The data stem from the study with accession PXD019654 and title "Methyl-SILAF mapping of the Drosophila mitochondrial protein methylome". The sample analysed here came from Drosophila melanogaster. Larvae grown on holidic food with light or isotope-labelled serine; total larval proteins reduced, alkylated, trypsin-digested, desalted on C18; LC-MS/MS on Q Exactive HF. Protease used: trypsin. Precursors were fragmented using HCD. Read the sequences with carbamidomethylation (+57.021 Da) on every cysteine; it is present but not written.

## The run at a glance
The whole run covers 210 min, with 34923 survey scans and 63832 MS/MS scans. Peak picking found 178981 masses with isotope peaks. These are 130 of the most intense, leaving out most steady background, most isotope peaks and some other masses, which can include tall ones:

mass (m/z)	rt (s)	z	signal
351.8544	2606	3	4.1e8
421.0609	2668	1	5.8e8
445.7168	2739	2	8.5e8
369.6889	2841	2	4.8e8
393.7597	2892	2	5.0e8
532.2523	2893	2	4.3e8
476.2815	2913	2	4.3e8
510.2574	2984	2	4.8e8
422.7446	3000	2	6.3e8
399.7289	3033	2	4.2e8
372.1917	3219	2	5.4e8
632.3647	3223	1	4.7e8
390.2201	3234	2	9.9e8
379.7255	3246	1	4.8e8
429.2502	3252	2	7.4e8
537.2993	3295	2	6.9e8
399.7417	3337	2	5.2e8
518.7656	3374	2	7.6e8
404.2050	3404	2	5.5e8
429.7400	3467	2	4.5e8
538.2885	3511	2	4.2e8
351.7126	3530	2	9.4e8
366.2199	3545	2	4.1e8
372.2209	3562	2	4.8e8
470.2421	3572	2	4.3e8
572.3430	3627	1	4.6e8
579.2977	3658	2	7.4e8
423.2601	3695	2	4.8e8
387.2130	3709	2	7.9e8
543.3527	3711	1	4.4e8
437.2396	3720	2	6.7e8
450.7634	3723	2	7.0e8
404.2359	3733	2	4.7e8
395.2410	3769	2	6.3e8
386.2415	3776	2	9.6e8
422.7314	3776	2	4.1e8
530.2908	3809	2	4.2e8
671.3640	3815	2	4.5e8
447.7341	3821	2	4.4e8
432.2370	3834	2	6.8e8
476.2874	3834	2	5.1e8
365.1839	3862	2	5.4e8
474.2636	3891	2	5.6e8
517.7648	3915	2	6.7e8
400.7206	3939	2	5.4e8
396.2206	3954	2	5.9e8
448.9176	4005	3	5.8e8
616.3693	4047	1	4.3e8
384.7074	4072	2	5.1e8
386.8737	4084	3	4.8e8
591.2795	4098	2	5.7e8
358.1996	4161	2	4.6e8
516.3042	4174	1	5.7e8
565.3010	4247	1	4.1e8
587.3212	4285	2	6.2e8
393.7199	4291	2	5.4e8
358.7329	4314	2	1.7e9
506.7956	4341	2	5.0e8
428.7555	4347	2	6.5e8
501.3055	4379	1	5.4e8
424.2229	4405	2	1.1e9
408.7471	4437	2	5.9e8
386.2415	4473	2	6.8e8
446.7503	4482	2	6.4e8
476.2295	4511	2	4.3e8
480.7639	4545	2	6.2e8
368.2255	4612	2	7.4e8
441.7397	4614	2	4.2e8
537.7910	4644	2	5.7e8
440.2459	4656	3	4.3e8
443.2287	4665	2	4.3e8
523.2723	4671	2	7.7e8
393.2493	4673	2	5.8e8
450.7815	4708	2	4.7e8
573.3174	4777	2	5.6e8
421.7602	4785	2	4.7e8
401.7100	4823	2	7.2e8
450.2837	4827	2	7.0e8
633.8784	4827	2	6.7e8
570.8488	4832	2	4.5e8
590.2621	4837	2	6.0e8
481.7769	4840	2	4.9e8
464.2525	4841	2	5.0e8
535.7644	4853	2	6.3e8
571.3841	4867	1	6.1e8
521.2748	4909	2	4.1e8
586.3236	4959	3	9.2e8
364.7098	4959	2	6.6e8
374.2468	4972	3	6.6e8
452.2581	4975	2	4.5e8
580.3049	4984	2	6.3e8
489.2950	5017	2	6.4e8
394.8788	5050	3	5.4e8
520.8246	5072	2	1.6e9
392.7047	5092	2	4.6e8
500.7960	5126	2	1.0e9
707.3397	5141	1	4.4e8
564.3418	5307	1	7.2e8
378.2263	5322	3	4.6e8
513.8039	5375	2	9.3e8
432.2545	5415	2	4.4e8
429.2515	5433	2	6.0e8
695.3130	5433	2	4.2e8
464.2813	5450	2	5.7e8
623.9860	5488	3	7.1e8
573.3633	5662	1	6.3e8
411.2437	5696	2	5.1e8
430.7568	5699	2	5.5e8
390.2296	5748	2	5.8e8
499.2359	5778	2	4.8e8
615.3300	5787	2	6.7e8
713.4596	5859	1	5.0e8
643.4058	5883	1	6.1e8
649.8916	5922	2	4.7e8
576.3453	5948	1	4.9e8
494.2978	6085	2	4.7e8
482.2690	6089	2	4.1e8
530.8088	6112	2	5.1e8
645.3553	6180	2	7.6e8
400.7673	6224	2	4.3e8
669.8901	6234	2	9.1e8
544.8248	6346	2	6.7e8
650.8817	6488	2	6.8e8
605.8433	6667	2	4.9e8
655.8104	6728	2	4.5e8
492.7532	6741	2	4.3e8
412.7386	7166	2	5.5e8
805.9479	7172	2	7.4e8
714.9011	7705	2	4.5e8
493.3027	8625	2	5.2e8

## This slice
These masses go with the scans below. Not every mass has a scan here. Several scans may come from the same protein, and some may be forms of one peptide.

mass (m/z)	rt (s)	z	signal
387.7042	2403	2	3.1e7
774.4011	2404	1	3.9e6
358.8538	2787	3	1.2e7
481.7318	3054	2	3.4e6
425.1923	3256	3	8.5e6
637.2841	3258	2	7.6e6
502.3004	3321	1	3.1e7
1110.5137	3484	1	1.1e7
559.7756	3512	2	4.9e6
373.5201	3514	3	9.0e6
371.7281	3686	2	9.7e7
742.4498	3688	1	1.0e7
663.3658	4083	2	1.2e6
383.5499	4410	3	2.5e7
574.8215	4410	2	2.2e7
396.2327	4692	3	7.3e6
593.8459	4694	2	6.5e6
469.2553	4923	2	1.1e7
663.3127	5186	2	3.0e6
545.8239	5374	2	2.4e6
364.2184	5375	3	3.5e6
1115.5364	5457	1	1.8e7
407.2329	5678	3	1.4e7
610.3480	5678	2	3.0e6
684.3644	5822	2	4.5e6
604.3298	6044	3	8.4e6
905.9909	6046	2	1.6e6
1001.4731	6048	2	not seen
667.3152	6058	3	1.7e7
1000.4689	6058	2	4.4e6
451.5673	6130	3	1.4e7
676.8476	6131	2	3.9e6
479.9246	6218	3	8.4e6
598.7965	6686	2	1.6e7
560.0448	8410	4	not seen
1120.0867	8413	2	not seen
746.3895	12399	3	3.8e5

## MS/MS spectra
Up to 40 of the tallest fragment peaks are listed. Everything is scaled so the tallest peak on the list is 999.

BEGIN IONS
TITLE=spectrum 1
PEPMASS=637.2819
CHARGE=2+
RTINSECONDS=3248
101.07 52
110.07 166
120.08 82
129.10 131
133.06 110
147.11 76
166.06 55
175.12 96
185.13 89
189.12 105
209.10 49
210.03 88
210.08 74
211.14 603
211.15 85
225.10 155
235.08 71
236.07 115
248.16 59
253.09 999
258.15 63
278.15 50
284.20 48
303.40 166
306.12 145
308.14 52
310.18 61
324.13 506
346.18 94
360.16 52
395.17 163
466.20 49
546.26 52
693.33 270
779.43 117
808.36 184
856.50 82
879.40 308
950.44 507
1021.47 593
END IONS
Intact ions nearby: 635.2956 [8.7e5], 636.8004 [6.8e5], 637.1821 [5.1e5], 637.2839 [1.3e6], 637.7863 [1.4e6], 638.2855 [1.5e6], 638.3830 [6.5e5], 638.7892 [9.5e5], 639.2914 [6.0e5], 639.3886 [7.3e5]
Best match: DHAAADFAEGGGR
Chance of being right: 99%
Other candidates: none
Matched peaks:
- Imm-H, 110.07
- Imm-F, 120.08
- y1, 175.12
- HA internal, 209.10
- a2, 225.10
- b2-18, 235.08
- b2, 253.09
- b3-18, 306.12
- b3, 324.13
- y4, 346.18
- b4, 395.17
- b5, 466.20
- y6, 546.26
- y7, 693.33
- y8, 808.36
- y9, 879.40
- y10, 950.44
- y11, 1021.47

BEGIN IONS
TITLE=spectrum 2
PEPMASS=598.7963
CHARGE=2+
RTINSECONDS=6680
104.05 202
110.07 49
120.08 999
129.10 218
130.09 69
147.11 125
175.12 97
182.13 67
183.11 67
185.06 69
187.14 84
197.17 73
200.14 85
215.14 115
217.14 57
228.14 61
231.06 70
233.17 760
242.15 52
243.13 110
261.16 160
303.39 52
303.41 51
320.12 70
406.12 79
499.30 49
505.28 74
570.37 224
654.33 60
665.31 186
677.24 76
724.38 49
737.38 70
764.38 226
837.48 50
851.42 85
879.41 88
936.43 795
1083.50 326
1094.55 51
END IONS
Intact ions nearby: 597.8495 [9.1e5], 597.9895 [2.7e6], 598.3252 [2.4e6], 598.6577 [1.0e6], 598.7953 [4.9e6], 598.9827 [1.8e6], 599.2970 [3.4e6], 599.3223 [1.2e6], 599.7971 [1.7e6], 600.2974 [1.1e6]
Best match: IFGDVCNMLK
Chance of being right: 99%
Other candidates: none
Matched peaks:
- Imm-M, 104.05
- Imm-F, 120.08
- y1-18, 129.10
- y1-17, 130.09
- y1, 147.11
- a2, 233.17
- b2, 261.16
- FGD internal, 320.12
- CNM internal, 406.12
- y4, 505.28
- y5, 665.31
- y6, 764.38
- y7, 879.41
- y8, 936.43
- y9, 1083.50

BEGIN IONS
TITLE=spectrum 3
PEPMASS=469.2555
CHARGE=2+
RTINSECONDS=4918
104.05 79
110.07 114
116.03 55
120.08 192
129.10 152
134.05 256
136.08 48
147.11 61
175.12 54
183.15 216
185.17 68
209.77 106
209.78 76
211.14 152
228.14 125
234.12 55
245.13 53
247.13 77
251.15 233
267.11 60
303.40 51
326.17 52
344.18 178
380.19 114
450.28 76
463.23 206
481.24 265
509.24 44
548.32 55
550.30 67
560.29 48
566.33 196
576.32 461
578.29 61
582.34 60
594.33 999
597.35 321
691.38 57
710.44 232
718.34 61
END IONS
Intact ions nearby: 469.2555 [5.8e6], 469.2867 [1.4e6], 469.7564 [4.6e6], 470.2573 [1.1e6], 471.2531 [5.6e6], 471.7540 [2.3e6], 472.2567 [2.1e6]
Best match: LHETLPLD
Chance of being right: 99%
Other candidates: none
Matched peaks:
- Imm-H, 110.07
- y1-18, 116.03
- y1, 134.05
- LP-28 internal, 183.15
- LP internal, 211.14
- y2, 247.13
- b2, 251.15
- HE internal, 267.11
- y3-18, 326.17
- y3, 344.18
- b3, 380.19
- b4-18, 463.23
- b4, 481.24
- a5, 566.33
- b5-18, 576.32
- b5, 594.33
- b6, 691.38

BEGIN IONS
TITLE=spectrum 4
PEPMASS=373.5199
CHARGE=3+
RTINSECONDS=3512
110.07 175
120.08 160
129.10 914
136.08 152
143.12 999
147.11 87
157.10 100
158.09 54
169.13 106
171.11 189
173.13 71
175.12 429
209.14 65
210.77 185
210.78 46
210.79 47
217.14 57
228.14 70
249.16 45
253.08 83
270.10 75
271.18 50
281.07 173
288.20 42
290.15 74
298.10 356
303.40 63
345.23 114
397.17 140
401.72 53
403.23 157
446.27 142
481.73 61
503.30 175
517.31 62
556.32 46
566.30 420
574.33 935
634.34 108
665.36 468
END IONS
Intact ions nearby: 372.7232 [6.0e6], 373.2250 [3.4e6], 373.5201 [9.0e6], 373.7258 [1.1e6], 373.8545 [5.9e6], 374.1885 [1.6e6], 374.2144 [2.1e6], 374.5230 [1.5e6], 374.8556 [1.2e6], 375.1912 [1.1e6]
Best match: GVCHVYIDR
Chance of being right: 99%
Other candidates: none
Matched peaks:
- Imm-H, 110.07
- a2, 129.10
- Imm-Y, 136.08
- b2, 157.10
- y1-17, 158.09
- y1, 175.12
- y2, 290.15
- VCH internal, 397.17
- y6^2+, 401.72
- y3, 403.23
- y7^2+, 481.73
- y4, 566.30
- y5, 665.36

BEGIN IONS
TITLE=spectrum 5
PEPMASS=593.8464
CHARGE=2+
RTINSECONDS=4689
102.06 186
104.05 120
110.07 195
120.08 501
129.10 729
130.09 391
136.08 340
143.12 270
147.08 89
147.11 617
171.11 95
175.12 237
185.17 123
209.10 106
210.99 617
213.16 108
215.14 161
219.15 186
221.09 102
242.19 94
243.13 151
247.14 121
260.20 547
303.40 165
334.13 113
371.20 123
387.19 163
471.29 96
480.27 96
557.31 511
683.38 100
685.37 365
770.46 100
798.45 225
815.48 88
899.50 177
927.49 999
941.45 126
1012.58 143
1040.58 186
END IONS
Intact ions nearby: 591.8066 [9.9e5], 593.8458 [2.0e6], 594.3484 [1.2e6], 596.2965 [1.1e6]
Best match: TRLADQLELK
Chance of being right: 98%
Other candidates: none
Matched peaks:
- Imm-E, 102.06
- y1-18, 129.10
- y1-17, 130.09
- y1, 147.11
- y2-18, 242.19
- y2, 260.20
- b5, 557.31
- b6, 685.37
- a7, 770.46
- b7, 798.45
- a8, 899.50
- b8, 927.49
- a9, 1012.58
- b9, 1040.58

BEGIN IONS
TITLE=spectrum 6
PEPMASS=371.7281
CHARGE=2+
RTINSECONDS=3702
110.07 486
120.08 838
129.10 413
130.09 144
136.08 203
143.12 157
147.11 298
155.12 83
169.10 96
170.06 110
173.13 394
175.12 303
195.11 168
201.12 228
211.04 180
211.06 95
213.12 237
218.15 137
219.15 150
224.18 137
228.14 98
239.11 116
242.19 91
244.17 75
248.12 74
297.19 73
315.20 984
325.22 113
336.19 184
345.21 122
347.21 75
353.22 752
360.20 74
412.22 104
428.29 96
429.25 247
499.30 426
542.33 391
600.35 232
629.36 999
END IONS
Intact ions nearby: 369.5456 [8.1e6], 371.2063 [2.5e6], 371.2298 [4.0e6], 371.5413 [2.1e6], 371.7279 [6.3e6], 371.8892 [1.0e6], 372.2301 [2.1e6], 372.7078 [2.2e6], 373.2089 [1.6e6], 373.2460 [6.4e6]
Best match: LSLNPAK
Chance of being right: 99%
Other candidates: none
Matched peaks:
- y1-18, 129.10
- y1-17, 130.09
- y1, 147.11
- a2, 173.13
- b2, 201.12
- y2, 218.15
- y3-18, 297.19
- y3, 315.20
- y4-17, 412.22
- y4, 429.25
- y5, 542.33
- y6, 629.36

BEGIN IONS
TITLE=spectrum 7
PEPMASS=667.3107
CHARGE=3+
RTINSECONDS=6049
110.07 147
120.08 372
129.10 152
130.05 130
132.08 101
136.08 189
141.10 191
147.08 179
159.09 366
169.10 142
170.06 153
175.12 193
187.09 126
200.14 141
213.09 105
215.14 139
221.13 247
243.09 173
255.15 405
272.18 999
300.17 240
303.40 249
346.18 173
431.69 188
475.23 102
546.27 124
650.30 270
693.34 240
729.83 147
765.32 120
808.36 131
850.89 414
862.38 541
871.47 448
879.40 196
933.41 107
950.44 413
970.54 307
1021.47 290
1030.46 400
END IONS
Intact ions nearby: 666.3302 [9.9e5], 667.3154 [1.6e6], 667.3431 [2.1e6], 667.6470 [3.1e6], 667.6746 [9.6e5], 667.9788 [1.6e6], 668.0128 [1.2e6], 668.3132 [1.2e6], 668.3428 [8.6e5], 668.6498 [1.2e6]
Compared with scan 1, this peptide measures about 726.36 Da heavier. Recurring here: that scan's y1, y4, y6, y7, y8, y9, y10 and y11.
Best match: WILEGQDHAAADFAEGGGR
Chance of being right: 90%
Other candidates: none
Matched peaks:
- Imm-H, 110.07
- Imm-F, 120.08
- Imm-W, 159.09
- y1, 175.12
- a2, 272.18
- b2, 300.17
- y4, 346.18
- y9-17^2+, 431.69
- y5, 475.23
- y6, 546.27
- y7, 693.34
- y15^2+, 729.83
- y8, 808.36
- y17^2+, 850.89
- y9-17, 862.38
- y9, 879.40
- y10-17, 933.41
- y10, 950.44
- y11, 1021.47

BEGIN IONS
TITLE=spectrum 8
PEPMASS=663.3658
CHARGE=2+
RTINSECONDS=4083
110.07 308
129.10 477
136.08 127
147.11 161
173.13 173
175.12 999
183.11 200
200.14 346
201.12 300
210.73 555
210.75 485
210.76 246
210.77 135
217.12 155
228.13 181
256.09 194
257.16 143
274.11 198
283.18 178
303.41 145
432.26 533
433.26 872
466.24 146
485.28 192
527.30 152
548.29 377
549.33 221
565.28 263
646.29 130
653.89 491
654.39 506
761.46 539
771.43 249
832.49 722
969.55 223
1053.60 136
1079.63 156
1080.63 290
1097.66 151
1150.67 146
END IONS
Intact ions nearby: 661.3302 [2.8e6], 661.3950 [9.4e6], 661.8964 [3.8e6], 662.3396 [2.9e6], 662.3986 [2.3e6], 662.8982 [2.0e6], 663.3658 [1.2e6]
Best match: VGAEHAVSLVSTR
Chance of being right: 85%
Other candidates: none
Matched peaks:
- Imm-H, 110.07
- a2, 129.10
- y1, 175.12
- a3, 200.14
- b3, 228.13
- y9^2+, 485.28
- b6, 565.28
- y7, 761.46
- y8, 832.49
- y9, 969.55

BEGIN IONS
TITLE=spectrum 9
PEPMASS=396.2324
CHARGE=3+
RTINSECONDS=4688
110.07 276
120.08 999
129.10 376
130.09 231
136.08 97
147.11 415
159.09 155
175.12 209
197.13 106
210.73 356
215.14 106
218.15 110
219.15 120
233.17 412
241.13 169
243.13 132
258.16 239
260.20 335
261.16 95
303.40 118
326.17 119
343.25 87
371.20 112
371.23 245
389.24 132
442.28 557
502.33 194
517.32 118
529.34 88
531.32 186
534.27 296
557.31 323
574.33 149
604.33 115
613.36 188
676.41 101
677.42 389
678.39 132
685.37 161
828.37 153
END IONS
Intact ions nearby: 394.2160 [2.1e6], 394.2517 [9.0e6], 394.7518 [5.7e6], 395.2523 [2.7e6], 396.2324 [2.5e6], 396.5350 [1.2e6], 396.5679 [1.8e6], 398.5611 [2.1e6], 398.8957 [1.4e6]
Same neutral mass as scan 5, at another charge and at about the same time. Shared peaks include scan 5's b5, b6, y1 and y2.
Best match: TRLADQLELK
Chance of being right: 99%
Other candidates: none
Matched peaks:
- y1-18, 129.10
- y1-17, 130.09
- y1, 147.11
- b2-17, 241.13
- b2, 258.16
- y2, 260.20
- a3, 343.25
- y3, 389.24
- b4, 442.28
- y4, 502.33
- b5, 557.31
- y5-17, 613.36
- b6, 685.37

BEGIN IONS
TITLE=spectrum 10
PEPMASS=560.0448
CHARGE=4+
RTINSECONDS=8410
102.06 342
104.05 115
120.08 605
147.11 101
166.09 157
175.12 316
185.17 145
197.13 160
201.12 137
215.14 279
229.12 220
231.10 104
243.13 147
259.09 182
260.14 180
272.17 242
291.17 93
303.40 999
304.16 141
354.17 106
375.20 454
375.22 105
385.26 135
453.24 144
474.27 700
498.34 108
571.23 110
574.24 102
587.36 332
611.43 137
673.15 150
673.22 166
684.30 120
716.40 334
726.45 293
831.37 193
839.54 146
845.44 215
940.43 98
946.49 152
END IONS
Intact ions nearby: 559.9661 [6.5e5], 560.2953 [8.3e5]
Best match: EEISDLLSMENHIDLIIPR
Chance of being right: 99%
Other candidates: none
Matched peaks:
- a1, 102.06
- Imm-M, 104.05
- y1, 175.12
- a2, 231.10
- b2, 259.09
- y2, 272.17
- b3-18, 354.17
- y3, 385.26
- y4, 498.34
- b5, 574.24
- y5, 611.43
- y6, 726.45
- y7, 839.54

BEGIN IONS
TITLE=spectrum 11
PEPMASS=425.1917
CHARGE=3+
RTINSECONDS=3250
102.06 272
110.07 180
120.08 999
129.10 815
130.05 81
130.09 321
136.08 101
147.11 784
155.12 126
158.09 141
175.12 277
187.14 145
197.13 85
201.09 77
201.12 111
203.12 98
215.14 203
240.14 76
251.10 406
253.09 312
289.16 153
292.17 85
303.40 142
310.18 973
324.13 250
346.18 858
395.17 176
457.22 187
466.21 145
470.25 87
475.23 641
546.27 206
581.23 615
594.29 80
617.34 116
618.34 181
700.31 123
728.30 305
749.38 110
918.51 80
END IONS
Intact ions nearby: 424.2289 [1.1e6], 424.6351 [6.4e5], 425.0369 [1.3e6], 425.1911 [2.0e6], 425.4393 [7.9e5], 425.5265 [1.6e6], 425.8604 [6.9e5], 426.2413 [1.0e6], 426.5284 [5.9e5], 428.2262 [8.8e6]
Same neutral mass as scan 1, at another charge and at about the same time. Shared peaks include that scan's b2, b3, b4, b5, y1, y4 and y6.
Best match: DHAAADFAEGGGR
Chance of being right: 99%
Other candidates: none
Matched peaks:
- Imm-E, 102.06
- Imm-H, 110.07
- Imm-F, 120.08
- y1-17, 158.09
- y1, 175.12
- AE internal, 201.09
- b2, 253.09
- y3, 289.16
- b3, 324.13
- y4, 346.18
- b4, 395.17
- y5-18, 457.22
- b5, 466.21
- y5, 475.23
- y6, 546.27
- b6, 581.23
- a7, 700.31
- b7, 728.30

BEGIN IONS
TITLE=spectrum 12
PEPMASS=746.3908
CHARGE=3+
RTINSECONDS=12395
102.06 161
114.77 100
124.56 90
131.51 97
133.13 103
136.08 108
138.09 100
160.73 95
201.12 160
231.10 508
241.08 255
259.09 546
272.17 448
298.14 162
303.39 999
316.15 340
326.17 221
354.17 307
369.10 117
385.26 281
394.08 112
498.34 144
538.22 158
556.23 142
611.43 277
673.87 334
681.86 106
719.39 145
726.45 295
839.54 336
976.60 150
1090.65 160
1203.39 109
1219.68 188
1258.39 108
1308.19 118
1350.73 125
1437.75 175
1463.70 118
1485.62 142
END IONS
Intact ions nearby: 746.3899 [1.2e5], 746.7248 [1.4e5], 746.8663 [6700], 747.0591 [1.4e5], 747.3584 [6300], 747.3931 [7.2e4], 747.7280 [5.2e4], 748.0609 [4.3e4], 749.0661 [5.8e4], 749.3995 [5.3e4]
Same neutral mass as scan 10, at another charge, but 66 min later. Shared peaks include that scan's b2, y2, y3, y4, y5, y6 and y7.
Best match: EEISDLLSMENHIDLIIPR
Chance of being right: 99%
Other candidates: none
Matched peaks:
- a1, 102.06
- IS internal, 201.12
- a2, 231.10
- b2-18, 241.08
- b2, 259.09
- y2, 272.17
- ISD-18 internal, 298.14
- ISD internal, 316.15
- b3-18, 354.17
- y3, 385.26
- y4, 498.34
- b5-18, 556.23
- y5, 611.43
- y12^2+, 719.39
- y6, 726.45
- y7, 839.54
- y8, 976.60
- y9, 1090.65
- y10, 1219.68
- y11, 1350.73
- y12, 1437.75

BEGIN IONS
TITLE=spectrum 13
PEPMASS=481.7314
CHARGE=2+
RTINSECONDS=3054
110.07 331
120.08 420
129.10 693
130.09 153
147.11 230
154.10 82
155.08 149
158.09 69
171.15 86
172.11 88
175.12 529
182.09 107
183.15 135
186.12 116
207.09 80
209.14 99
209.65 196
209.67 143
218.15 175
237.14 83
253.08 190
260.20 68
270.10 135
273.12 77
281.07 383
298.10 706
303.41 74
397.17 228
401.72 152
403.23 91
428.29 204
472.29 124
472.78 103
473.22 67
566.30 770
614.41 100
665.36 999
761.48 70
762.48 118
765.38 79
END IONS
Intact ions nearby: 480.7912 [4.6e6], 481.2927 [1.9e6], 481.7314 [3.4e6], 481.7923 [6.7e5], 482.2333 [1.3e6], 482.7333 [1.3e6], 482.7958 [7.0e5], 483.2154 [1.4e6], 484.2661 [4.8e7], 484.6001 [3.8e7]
Relative to scan 4, this peptide measures about 156.09 Da lighter. The peaks in common include that scan's y1, y3, y4, y5 and y6^2+.
Best match: CHVYIDR
Chance of being right: 99%
Other candidates: none
Matched peaks:
- Imm-H, 110.07
- y1-17, 158.09
- y1, 175.12
- HV-28 internal, 209.14
- HV internal, 237.14
- a2, 270.10
- y2-17, 273.12
- b2, 298.10
- b3, 397.17
- y6^2+, 401.72
- y3, 403.23
- parent-17^2+, 473.22
- y4, 566.30
- y5, 665.36

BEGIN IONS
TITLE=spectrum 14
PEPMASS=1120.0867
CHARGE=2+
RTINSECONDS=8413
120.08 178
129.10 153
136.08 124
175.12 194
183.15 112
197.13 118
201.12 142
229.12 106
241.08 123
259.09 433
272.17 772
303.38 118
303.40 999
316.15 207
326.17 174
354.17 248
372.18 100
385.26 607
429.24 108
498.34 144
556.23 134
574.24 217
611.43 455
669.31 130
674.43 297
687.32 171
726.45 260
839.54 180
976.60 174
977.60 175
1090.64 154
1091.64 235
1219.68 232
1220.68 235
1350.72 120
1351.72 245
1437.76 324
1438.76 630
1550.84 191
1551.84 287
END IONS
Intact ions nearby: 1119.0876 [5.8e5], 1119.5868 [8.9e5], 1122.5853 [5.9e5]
Best match: EEISDLLSMENHIDLIIPR picked at isotope +2
Chance of being right: 99%
Other candidates: none
Matched peaks:
- y1, 175.12
- IS internal, 201.12
- DL internal, 229.12
- b2-18, 241.08
- b2, 259.09
- y2, 272.17
- ISD internal, 316.15
- b3-18, 354.17
- b3, 372.18
- y3, 385.26
- ISDL internal, 429.24
- y4, 498.34
- b5-18, 556.23
- b5, 574.24
- y5, 611.43
- b6-18, 669.31
- b6, 687.32
- y6, 726.45
- y7, 839.54
- y8, 976.60
- y8 13C, 977.60
- y9, 1090.64
- y9 13C, 1091.64
- y10, 1219.68
- y10 13C, 1220.68
- y11, 1350.72
- y11 13C, 1351.72
- y12, 1437.76
- y12 13C, 1438.76
- y13, 1550.84
- y13 13C, 1551.84

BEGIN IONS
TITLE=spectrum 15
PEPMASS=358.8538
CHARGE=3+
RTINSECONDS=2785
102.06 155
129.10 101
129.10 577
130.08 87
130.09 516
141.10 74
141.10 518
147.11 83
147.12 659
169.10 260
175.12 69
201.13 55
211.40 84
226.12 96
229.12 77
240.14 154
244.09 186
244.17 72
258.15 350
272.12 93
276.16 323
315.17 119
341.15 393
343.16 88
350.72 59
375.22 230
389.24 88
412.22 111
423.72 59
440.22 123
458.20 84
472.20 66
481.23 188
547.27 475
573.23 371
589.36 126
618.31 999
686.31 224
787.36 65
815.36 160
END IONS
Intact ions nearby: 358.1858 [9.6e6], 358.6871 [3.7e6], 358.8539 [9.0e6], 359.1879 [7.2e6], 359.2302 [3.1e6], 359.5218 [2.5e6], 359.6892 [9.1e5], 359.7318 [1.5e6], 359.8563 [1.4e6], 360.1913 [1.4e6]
Best match: IDRDADLEK
Chance of being right: 99%
Other candidates: none
Matched peaks:
- y1-18, 129.10
- y1-17, 130.09
- y1, 147.12
- a2, 201.13
- b2, 229.12
- y2-18, 258.15
- y2, 276.16
- y3, 389.24
- y7^2+, 423.72
- DRDA internal, 458.20
- y8^2+, 481.23
- b6, 686.31

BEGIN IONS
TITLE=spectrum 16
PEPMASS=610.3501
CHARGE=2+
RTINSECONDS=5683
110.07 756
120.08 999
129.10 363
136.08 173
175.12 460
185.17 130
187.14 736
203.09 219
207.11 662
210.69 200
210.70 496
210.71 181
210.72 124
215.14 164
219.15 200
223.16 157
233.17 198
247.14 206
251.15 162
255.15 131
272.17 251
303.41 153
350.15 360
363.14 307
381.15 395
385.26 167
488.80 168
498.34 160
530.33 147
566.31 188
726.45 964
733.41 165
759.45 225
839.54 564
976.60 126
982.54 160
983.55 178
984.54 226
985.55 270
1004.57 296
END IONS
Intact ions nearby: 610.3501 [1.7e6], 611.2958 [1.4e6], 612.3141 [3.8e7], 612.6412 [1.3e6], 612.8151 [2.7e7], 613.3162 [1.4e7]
Compared with scan 10, this peptide measures about 1017.46 Da lighter. Shared peaks include that scan's y1, y2, y3, y4, y6 and y7.
Best match: ENHIDLIIPR
Chance of being right: 90%
Other candidates: none
Matched peaks:
- Imm-H, 110.07
- y1, 175.12
- y2-17, 255.15
- y2, 272.17
- b3-18, 363.14
- b3, 381.15
- y3, 385.26
- y8^2+, 488.80
- y4, 498.34
- y6, 726.45
- y7, 839.54
- y8, 976.60

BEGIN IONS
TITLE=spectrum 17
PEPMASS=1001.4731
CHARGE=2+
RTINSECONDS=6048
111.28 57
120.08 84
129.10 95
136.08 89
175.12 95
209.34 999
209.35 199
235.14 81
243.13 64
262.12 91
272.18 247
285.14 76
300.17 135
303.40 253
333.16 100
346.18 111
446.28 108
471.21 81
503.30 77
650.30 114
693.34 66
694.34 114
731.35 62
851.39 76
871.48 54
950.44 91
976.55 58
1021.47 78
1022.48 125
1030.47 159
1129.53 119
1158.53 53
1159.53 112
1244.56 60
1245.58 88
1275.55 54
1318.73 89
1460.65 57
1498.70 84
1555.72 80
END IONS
Best match: WILEGQDHAAADFAEGGGR picked at isotope +2
Chance of being right: 90%
Other candidates: none
Matched peaks:
- Imm-F, 120.08
- y1, 175.12
- a2, 272.18
- b2, 300.17
- y4, 346.18
- y7, 693.34
- y10, 950.44
- y11, 1021.47
- y11 13C, 1022.48
- y12, 1158.53
- y12 13C, 1159.53

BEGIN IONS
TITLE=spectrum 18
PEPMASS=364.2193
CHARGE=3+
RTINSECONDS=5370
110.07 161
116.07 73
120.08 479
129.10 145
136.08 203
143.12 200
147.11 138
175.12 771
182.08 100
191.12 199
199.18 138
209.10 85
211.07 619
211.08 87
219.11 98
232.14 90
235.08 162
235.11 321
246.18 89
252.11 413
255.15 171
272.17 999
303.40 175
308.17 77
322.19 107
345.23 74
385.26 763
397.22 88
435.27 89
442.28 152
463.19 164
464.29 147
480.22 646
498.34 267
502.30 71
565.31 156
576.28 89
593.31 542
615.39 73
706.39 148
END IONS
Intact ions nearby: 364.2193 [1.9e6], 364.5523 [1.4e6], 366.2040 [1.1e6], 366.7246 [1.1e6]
Relative to scan 16, this peptide measures about 129.05 Da lighter. The peaks in common include that scan's y1, y2, y3 and y4. Moved by the same mass: that scan's b3 to 252.11 (b2 here).
Best match: NHIDLIIPR
Chance of being right: 99%
Other candidates: none
Matched peaks:
- Imm-H, 110.07
- y1, 175.12
- b2-17, 235.08
- b2, 252.11
- y2-17, 255.15
- y2, 272.17
- y3, 385.26
- b4-17, 463.19
- b4, 480.22
- y4, 498.34
- a5, 565.31
- b5-17, 576.28
- b5, 593.31
- b6, 706.39

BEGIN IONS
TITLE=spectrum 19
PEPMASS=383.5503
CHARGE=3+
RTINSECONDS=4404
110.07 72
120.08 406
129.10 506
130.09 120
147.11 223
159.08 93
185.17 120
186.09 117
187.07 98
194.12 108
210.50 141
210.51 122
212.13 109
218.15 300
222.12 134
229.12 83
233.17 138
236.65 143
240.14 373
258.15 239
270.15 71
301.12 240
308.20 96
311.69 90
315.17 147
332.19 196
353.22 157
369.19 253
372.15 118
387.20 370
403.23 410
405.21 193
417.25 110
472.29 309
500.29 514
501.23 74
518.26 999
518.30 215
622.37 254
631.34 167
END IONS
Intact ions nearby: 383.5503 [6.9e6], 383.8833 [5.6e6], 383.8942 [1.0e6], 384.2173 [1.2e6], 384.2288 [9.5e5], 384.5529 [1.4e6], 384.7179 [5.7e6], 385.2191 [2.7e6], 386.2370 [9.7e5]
Best match: EKFILDANAK
Chance of being right: 99%
Other candidates: none
Matched peaks:
- Imm-F, 120.08
- y1-18, 129.10
- y1-17, 130.09
- y1, 147.11
- DA-28 internal, 159.08
- AN internal, 186.09
- DA internal, 187.07
- y2, 218.15
- LD internal, 229.12
- b2-18, 240.14
- b2, 258.15
- DAN internal, 301.12
- y3-17, 315.17
- y3, 332.19
- DANA internal, 372.15
- b3-18, 387.20
- y4, 403.23
- b3, 405.21
- b4-18, 500.29
- y5-17, 501.23
- y5, 518.26
- b4, 518.30
- y6, 631.34

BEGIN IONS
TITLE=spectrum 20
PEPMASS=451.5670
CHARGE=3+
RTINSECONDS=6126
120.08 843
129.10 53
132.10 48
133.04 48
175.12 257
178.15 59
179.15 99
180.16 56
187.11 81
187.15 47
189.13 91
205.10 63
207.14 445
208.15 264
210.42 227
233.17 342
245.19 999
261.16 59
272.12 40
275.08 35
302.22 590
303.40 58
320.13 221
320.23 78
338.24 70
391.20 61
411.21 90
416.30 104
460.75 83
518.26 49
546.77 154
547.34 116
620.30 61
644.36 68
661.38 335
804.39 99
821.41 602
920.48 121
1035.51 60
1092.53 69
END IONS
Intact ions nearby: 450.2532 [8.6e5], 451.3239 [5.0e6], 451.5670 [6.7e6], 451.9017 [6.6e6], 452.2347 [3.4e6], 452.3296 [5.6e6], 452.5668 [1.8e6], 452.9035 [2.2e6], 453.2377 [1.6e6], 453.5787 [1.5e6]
Compared with scan 2, this peptide measures about 156.10 Da heavier. Shared peaks include that scan's b2. Moved by the same mass: that scan's y4 to 661.38 (y5 here), y5 to 821.41 (y6 here), y6 to 920.48 (y7 here), y7 to 1035.51 (y8 here), y8 to 1092.53 (y9 here).
Best match: IFGDVCNMLKR
Chance of being right: 99%
Other candidates: none
Matched peaks:
- Imm-F, 120.08
- Imm-C(cam), 133.04
- y1, 175.12
- FG internal, 205.10
- a2, 233.17
- b2, 261.16
- GDV internal, 272.12
- CN internal, 275.08
- FGD internal, 320.13
- y6^2+, 411.21
- y3, 416.30
- y7^2+, 460.75
- y8^2+, 518.26
- y9^2+, 546.77
- y4, 547.34
- y10^2+, 620.30
- y5-17, 644.36
- y5, 661.38
- y6-17, 804.39
- y6, 821.41
- y7, 920.48
- y8, 1035.51
- y9, 1092.53

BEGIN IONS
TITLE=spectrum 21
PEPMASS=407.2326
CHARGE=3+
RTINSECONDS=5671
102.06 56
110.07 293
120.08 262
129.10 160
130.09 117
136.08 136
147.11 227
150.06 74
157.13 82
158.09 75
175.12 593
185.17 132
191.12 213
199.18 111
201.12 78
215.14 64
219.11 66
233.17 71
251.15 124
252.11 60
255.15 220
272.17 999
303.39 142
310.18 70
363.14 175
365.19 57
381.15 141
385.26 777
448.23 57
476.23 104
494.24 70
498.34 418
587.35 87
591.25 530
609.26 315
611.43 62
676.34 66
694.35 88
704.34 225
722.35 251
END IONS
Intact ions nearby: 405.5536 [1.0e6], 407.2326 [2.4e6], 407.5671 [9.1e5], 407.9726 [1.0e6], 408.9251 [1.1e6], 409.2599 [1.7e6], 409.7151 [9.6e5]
The same neutral mass as scan 16, in a different charge state and at about the same time. Recurring here: scan 16's b3, y1, y2, y3 and y4.
Best match: ENHIDLIIPR
Chance of being right: 99%
Other candidates: none
Matched peaks:
- a1, 102.06
- Imm-H, 110.07
- y1-17, 158.09
- y1, 175.12
- HI internal, 251.15
- NH internal, 252.11
- y2-17, 255.15
- y2, 272.17
- b3-18, 363.14
- NHI internal, 365.19
- b3, 381.15
- y3, 385.26
- b4-18, 476.23
- b4, 494.24
- y4, 498.34
- b5-18, 591.25
- b5, 609.26
- y5, 611.43
- a6, 694.35
- b6-18, 704.34
- b6, 722.35

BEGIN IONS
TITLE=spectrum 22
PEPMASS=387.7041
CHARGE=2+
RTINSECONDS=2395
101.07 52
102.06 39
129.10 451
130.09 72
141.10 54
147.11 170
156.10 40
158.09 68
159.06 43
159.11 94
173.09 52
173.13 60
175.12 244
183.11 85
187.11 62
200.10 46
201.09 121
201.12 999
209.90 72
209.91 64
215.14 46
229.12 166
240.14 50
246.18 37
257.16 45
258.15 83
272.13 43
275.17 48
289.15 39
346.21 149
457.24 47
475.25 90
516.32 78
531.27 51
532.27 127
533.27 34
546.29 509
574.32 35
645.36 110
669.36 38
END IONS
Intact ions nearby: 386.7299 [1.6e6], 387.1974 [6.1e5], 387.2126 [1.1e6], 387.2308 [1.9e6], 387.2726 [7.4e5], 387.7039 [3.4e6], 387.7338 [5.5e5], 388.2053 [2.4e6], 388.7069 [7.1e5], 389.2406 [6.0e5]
Best match: DLAEAQK
Chance of being right: 99%
Other candidates: none
Matched peaks:
- Imm-Q, 101.07
- Imm-E, 102.06
- y1-18, 129.10
- y1-17, 130.09
- y1, 147.11
- AE-28 internal, 173.09
- AQ internal, 200.10
- AE internal, 201.09
- a2, 201.12
- b2, 229.12
- y2-18, 257.16
- y2-17, 258.15
- AEA internal, 272.13
- y2, 275.17
- y3, 346.21
- y4-18, 457.24
- y4, 475.25
- y5, 546.29

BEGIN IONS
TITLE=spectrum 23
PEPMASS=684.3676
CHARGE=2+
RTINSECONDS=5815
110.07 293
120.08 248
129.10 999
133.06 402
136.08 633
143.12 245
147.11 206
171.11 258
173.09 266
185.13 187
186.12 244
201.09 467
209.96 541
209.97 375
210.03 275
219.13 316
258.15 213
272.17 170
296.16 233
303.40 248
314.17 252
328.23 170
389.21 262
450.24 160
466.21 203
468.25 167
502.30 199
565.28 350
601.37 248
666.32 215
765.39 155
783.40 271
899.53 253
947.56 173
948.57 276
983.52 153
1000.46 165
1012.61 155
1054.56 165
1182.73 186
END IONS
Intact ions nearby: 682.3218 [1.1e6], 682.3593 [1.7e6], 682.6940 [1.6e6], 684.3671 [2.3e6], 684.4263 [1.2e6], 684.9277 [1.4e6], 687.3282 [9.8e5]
Best match: EALATVGAEHAVSL
Chance of being right: 85%
Other candidates: none
Matched peaks:
- Imm-H, 110.07
- a2, 173.09
- b2, 201.09
- y2, 219.13
- TVG internal, 258.15
- b3-18, 296.16
- b3, 314.17
- b5-18, 468.25
- y8-18, 765.39
- y8, 783.40
- y10, 983.52
- y11, 1054.56

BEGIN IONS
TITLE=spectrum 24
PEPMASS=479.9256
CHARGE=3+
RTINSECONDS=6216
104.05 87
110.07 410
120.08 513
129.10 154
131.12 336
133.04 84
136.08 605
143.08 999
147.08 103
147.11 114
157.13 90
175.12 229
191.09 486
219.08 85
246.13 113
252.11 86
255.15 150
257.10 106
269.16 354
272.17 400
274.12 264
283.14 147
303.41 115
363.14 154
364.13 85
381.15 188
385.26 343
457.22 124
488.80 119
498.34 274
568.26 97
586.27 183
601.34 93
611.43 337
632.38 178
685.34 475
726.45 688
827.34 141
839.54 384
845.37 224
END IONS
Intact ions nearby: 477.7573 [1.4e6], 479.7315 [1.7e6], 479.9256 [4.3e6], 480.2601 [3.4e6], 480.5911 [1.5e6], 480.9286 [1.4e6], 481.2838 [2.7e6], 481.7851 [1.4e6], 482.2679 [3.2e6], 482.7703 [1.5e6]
Against scan 16, this peptide measures about 218.07 Da heavier. Shared peaks include scan 16's y1, y2, y3, y4, y6, y7 and y8^2+.
Best match: SMENHIDLIIPR
Chance of being right: 99%
Other candidates: none
Matched peaks:
- Imm-M, 104.05
- Imm-H, 110.07
- y1, 175.12
- a2, 191.09
- b2, 219.08
- NH internal, 252.11
- y2-17, 255.15
- y2, 272.17
- ENH-18 internal, 363.14
- ENH internal, 381.15
- y3, 385.26
- y8^2+, 488.80
- y4, 498.34
- y10-18^2+, 601.34
- y5, 611.43
- y6, 726.45
- b7, 827.34
- y7, 839.54

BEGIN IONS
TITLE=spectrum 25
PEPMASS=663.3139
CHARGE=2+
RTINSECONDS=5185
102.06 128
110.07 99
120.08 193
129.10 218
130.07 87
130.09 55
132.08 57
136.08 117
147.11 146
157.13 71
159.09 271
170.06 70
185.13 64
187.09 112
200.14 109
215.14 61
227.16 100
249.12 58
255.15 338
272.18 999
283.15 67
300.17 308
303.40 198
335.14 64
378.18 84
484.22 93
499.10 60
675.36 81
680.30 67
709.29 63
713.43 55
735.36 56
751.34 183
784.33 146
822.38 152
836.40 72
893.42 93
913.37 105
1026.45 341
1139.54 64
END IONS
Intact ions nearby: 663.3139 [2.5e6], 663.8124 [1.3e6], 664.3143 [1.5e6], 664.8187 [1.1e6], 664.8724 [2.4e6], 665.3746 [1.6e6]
Best match: WILEGQDHAAAD
Chance of being right: 90%
Other candidates: none
Matched peaks:
- Imm-E, 102.06
- Imm-H, 110.07
- Imm-W, 159.09
- a2, 272.18
- b2, 300.17
- y5, 484.22
- y7-18, 709.29
- y8, 784.33
- y9, 913.37
- y10, 1026.45
- y11, 1139.54

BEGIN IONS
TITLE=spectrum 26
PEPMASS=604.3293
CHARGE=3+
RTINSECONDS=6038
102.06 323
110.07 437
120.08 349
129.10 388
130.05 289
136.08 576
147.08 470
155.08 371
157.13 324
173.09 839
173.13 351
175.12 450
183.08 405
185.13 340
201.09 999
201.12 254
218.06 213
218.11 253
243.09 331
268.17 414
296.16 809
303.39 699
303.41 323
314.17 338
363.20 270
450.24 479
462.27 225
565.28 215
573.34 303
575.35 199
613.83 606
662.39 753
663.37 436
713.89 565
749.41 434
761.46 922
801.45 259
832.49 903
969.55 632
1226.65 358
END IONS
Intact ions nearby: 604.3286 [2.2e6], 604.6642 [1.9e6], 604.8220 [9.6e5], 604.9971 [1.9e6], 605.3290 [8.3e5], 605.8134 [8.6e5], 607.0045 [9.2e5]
Against scan 23, the neutral mass is about 443.25 Da heavier. The peaks in common include that scan's b2 and b3. Moved by the same mass: scan 23's y2 to 662.39 (y6 here), y8 to 1226.65 (y12 here).
Best match: EALATVGAEHAVSLVSTR
Chance of being right: 99%
Other candidates: none
Matched peaks:
- a1, 102.06
- Imm-H, 110.07
- AL-28 internal, 157.13
- a2, 173.09
- TV-28 internal, 173.13
- y1, 175.12
- b2-18, 183.08
- AL internal, 185.13
- b2, 201.09
- TV internal, 201.12
- b3-18, 296.16
- b3, 314.17
- y3, 363.20
- y4, 462.27
- y5, 575.35
- y12^2+, 613.83
- y6, 662.39
- y13^2+, 663.37
- y14^2+, 713.89
- y15^2+, 749.41
- y7, 761.46
- y8, 832.49
- y9, 969.55
- y12, 1226.65

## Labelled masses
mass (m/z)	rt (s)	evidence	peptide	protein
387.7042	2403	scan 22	DLAEAQK	P5CS
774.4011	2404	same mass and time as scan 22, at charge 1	DLAEAQK	P5CS
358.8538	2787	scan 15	IDRDADLEK	P5CS
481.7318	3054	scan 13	CHVYIDR	P5CS
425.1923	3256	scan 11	DHAAADFAEGGGR	P5CS
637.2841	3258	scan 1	DHAAADFAEGGGR	P5CS
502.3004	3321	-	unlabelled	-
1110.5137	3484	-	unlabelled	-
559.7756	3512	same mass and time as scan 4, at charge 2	GVCHVYIDR	P5CS
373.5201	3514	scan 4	GVCHVYIDR	P5CS
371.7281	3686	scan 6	LSLNPAK	P5CS
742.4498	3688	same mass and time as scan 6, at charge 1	LSLNPAK	P5CS
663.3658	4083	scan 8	VGAEHAVSLVSTR	P5CS
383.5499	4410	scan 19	EKFILDANAK	P5CS
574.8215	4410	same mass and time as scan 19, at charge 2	EKFILDANAK	P5CS
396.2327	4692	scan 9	TRLADQLELK	P5CS
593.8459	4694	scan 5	TRLADQLELK	P5CS
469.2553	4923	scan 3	LHETLPLD	P5CS
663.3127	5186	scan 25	WILEGQDHAAAD	P5CS
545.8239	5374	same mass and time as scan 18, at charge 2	NHIDLIIPR	P5CS
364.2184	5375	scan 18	NHIDLIIPR	P5CS
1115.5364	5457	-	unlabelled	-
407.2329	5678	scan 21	ENHIDLIIPR	P5CS
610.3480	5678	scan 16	ENHIDLIIPR	P5CS
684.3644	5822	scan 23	EALATVGAEHAVSL	P5CS
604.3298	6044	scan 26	EALATVGAEHAVSLVSTR	P5CS
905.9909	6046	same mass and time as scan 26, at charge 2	EALATVGAEHAVSLVSTR	P5CS
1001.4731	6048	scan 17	WILEGQDHAAADFAEGGGR picked at isotope +2	P5CS
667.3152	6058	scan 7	WILEGQDHAAADFAEGGGR	P5CS
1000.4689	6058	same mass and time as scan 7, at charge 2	WILEGQDHAAADFAEGGGR	P5CS
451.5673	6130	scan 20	IFGDVCNMLKR	P5CS
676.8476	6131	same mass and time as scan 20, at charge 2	IFGDVCNMLKR	P5CS
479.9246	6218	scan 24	SMENHIDLIIPR	P5CS
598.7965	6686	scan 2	IFGDVCNMLK	P5CS
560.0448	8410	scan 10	EEISDLLSMENHIDLIIPR	P5CS
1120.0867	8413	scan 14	EEISDLLSMENHIDLIIPR picked at isotope +2	P5CS
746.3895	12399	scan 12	EEISDLLSMENHIDLIIPR	P5CS

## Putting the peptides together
- Scans 1, 2, 3, 4, 5, 6, 7, 8, 9, 10, 11, 12, 13, 14, 15, 16, 17, 18, 19, 20, 21, 22, 23, 24, 25 and 26: 20 peptides of Delta-1-pyrroline-5-carboxylate synthase (P5CS, Q9VNW6). These scans cover residues 385-401, 412-418, 444-453, 508-544, 568-582, 615-625, 748-766 and 769-776 of its 776 residues.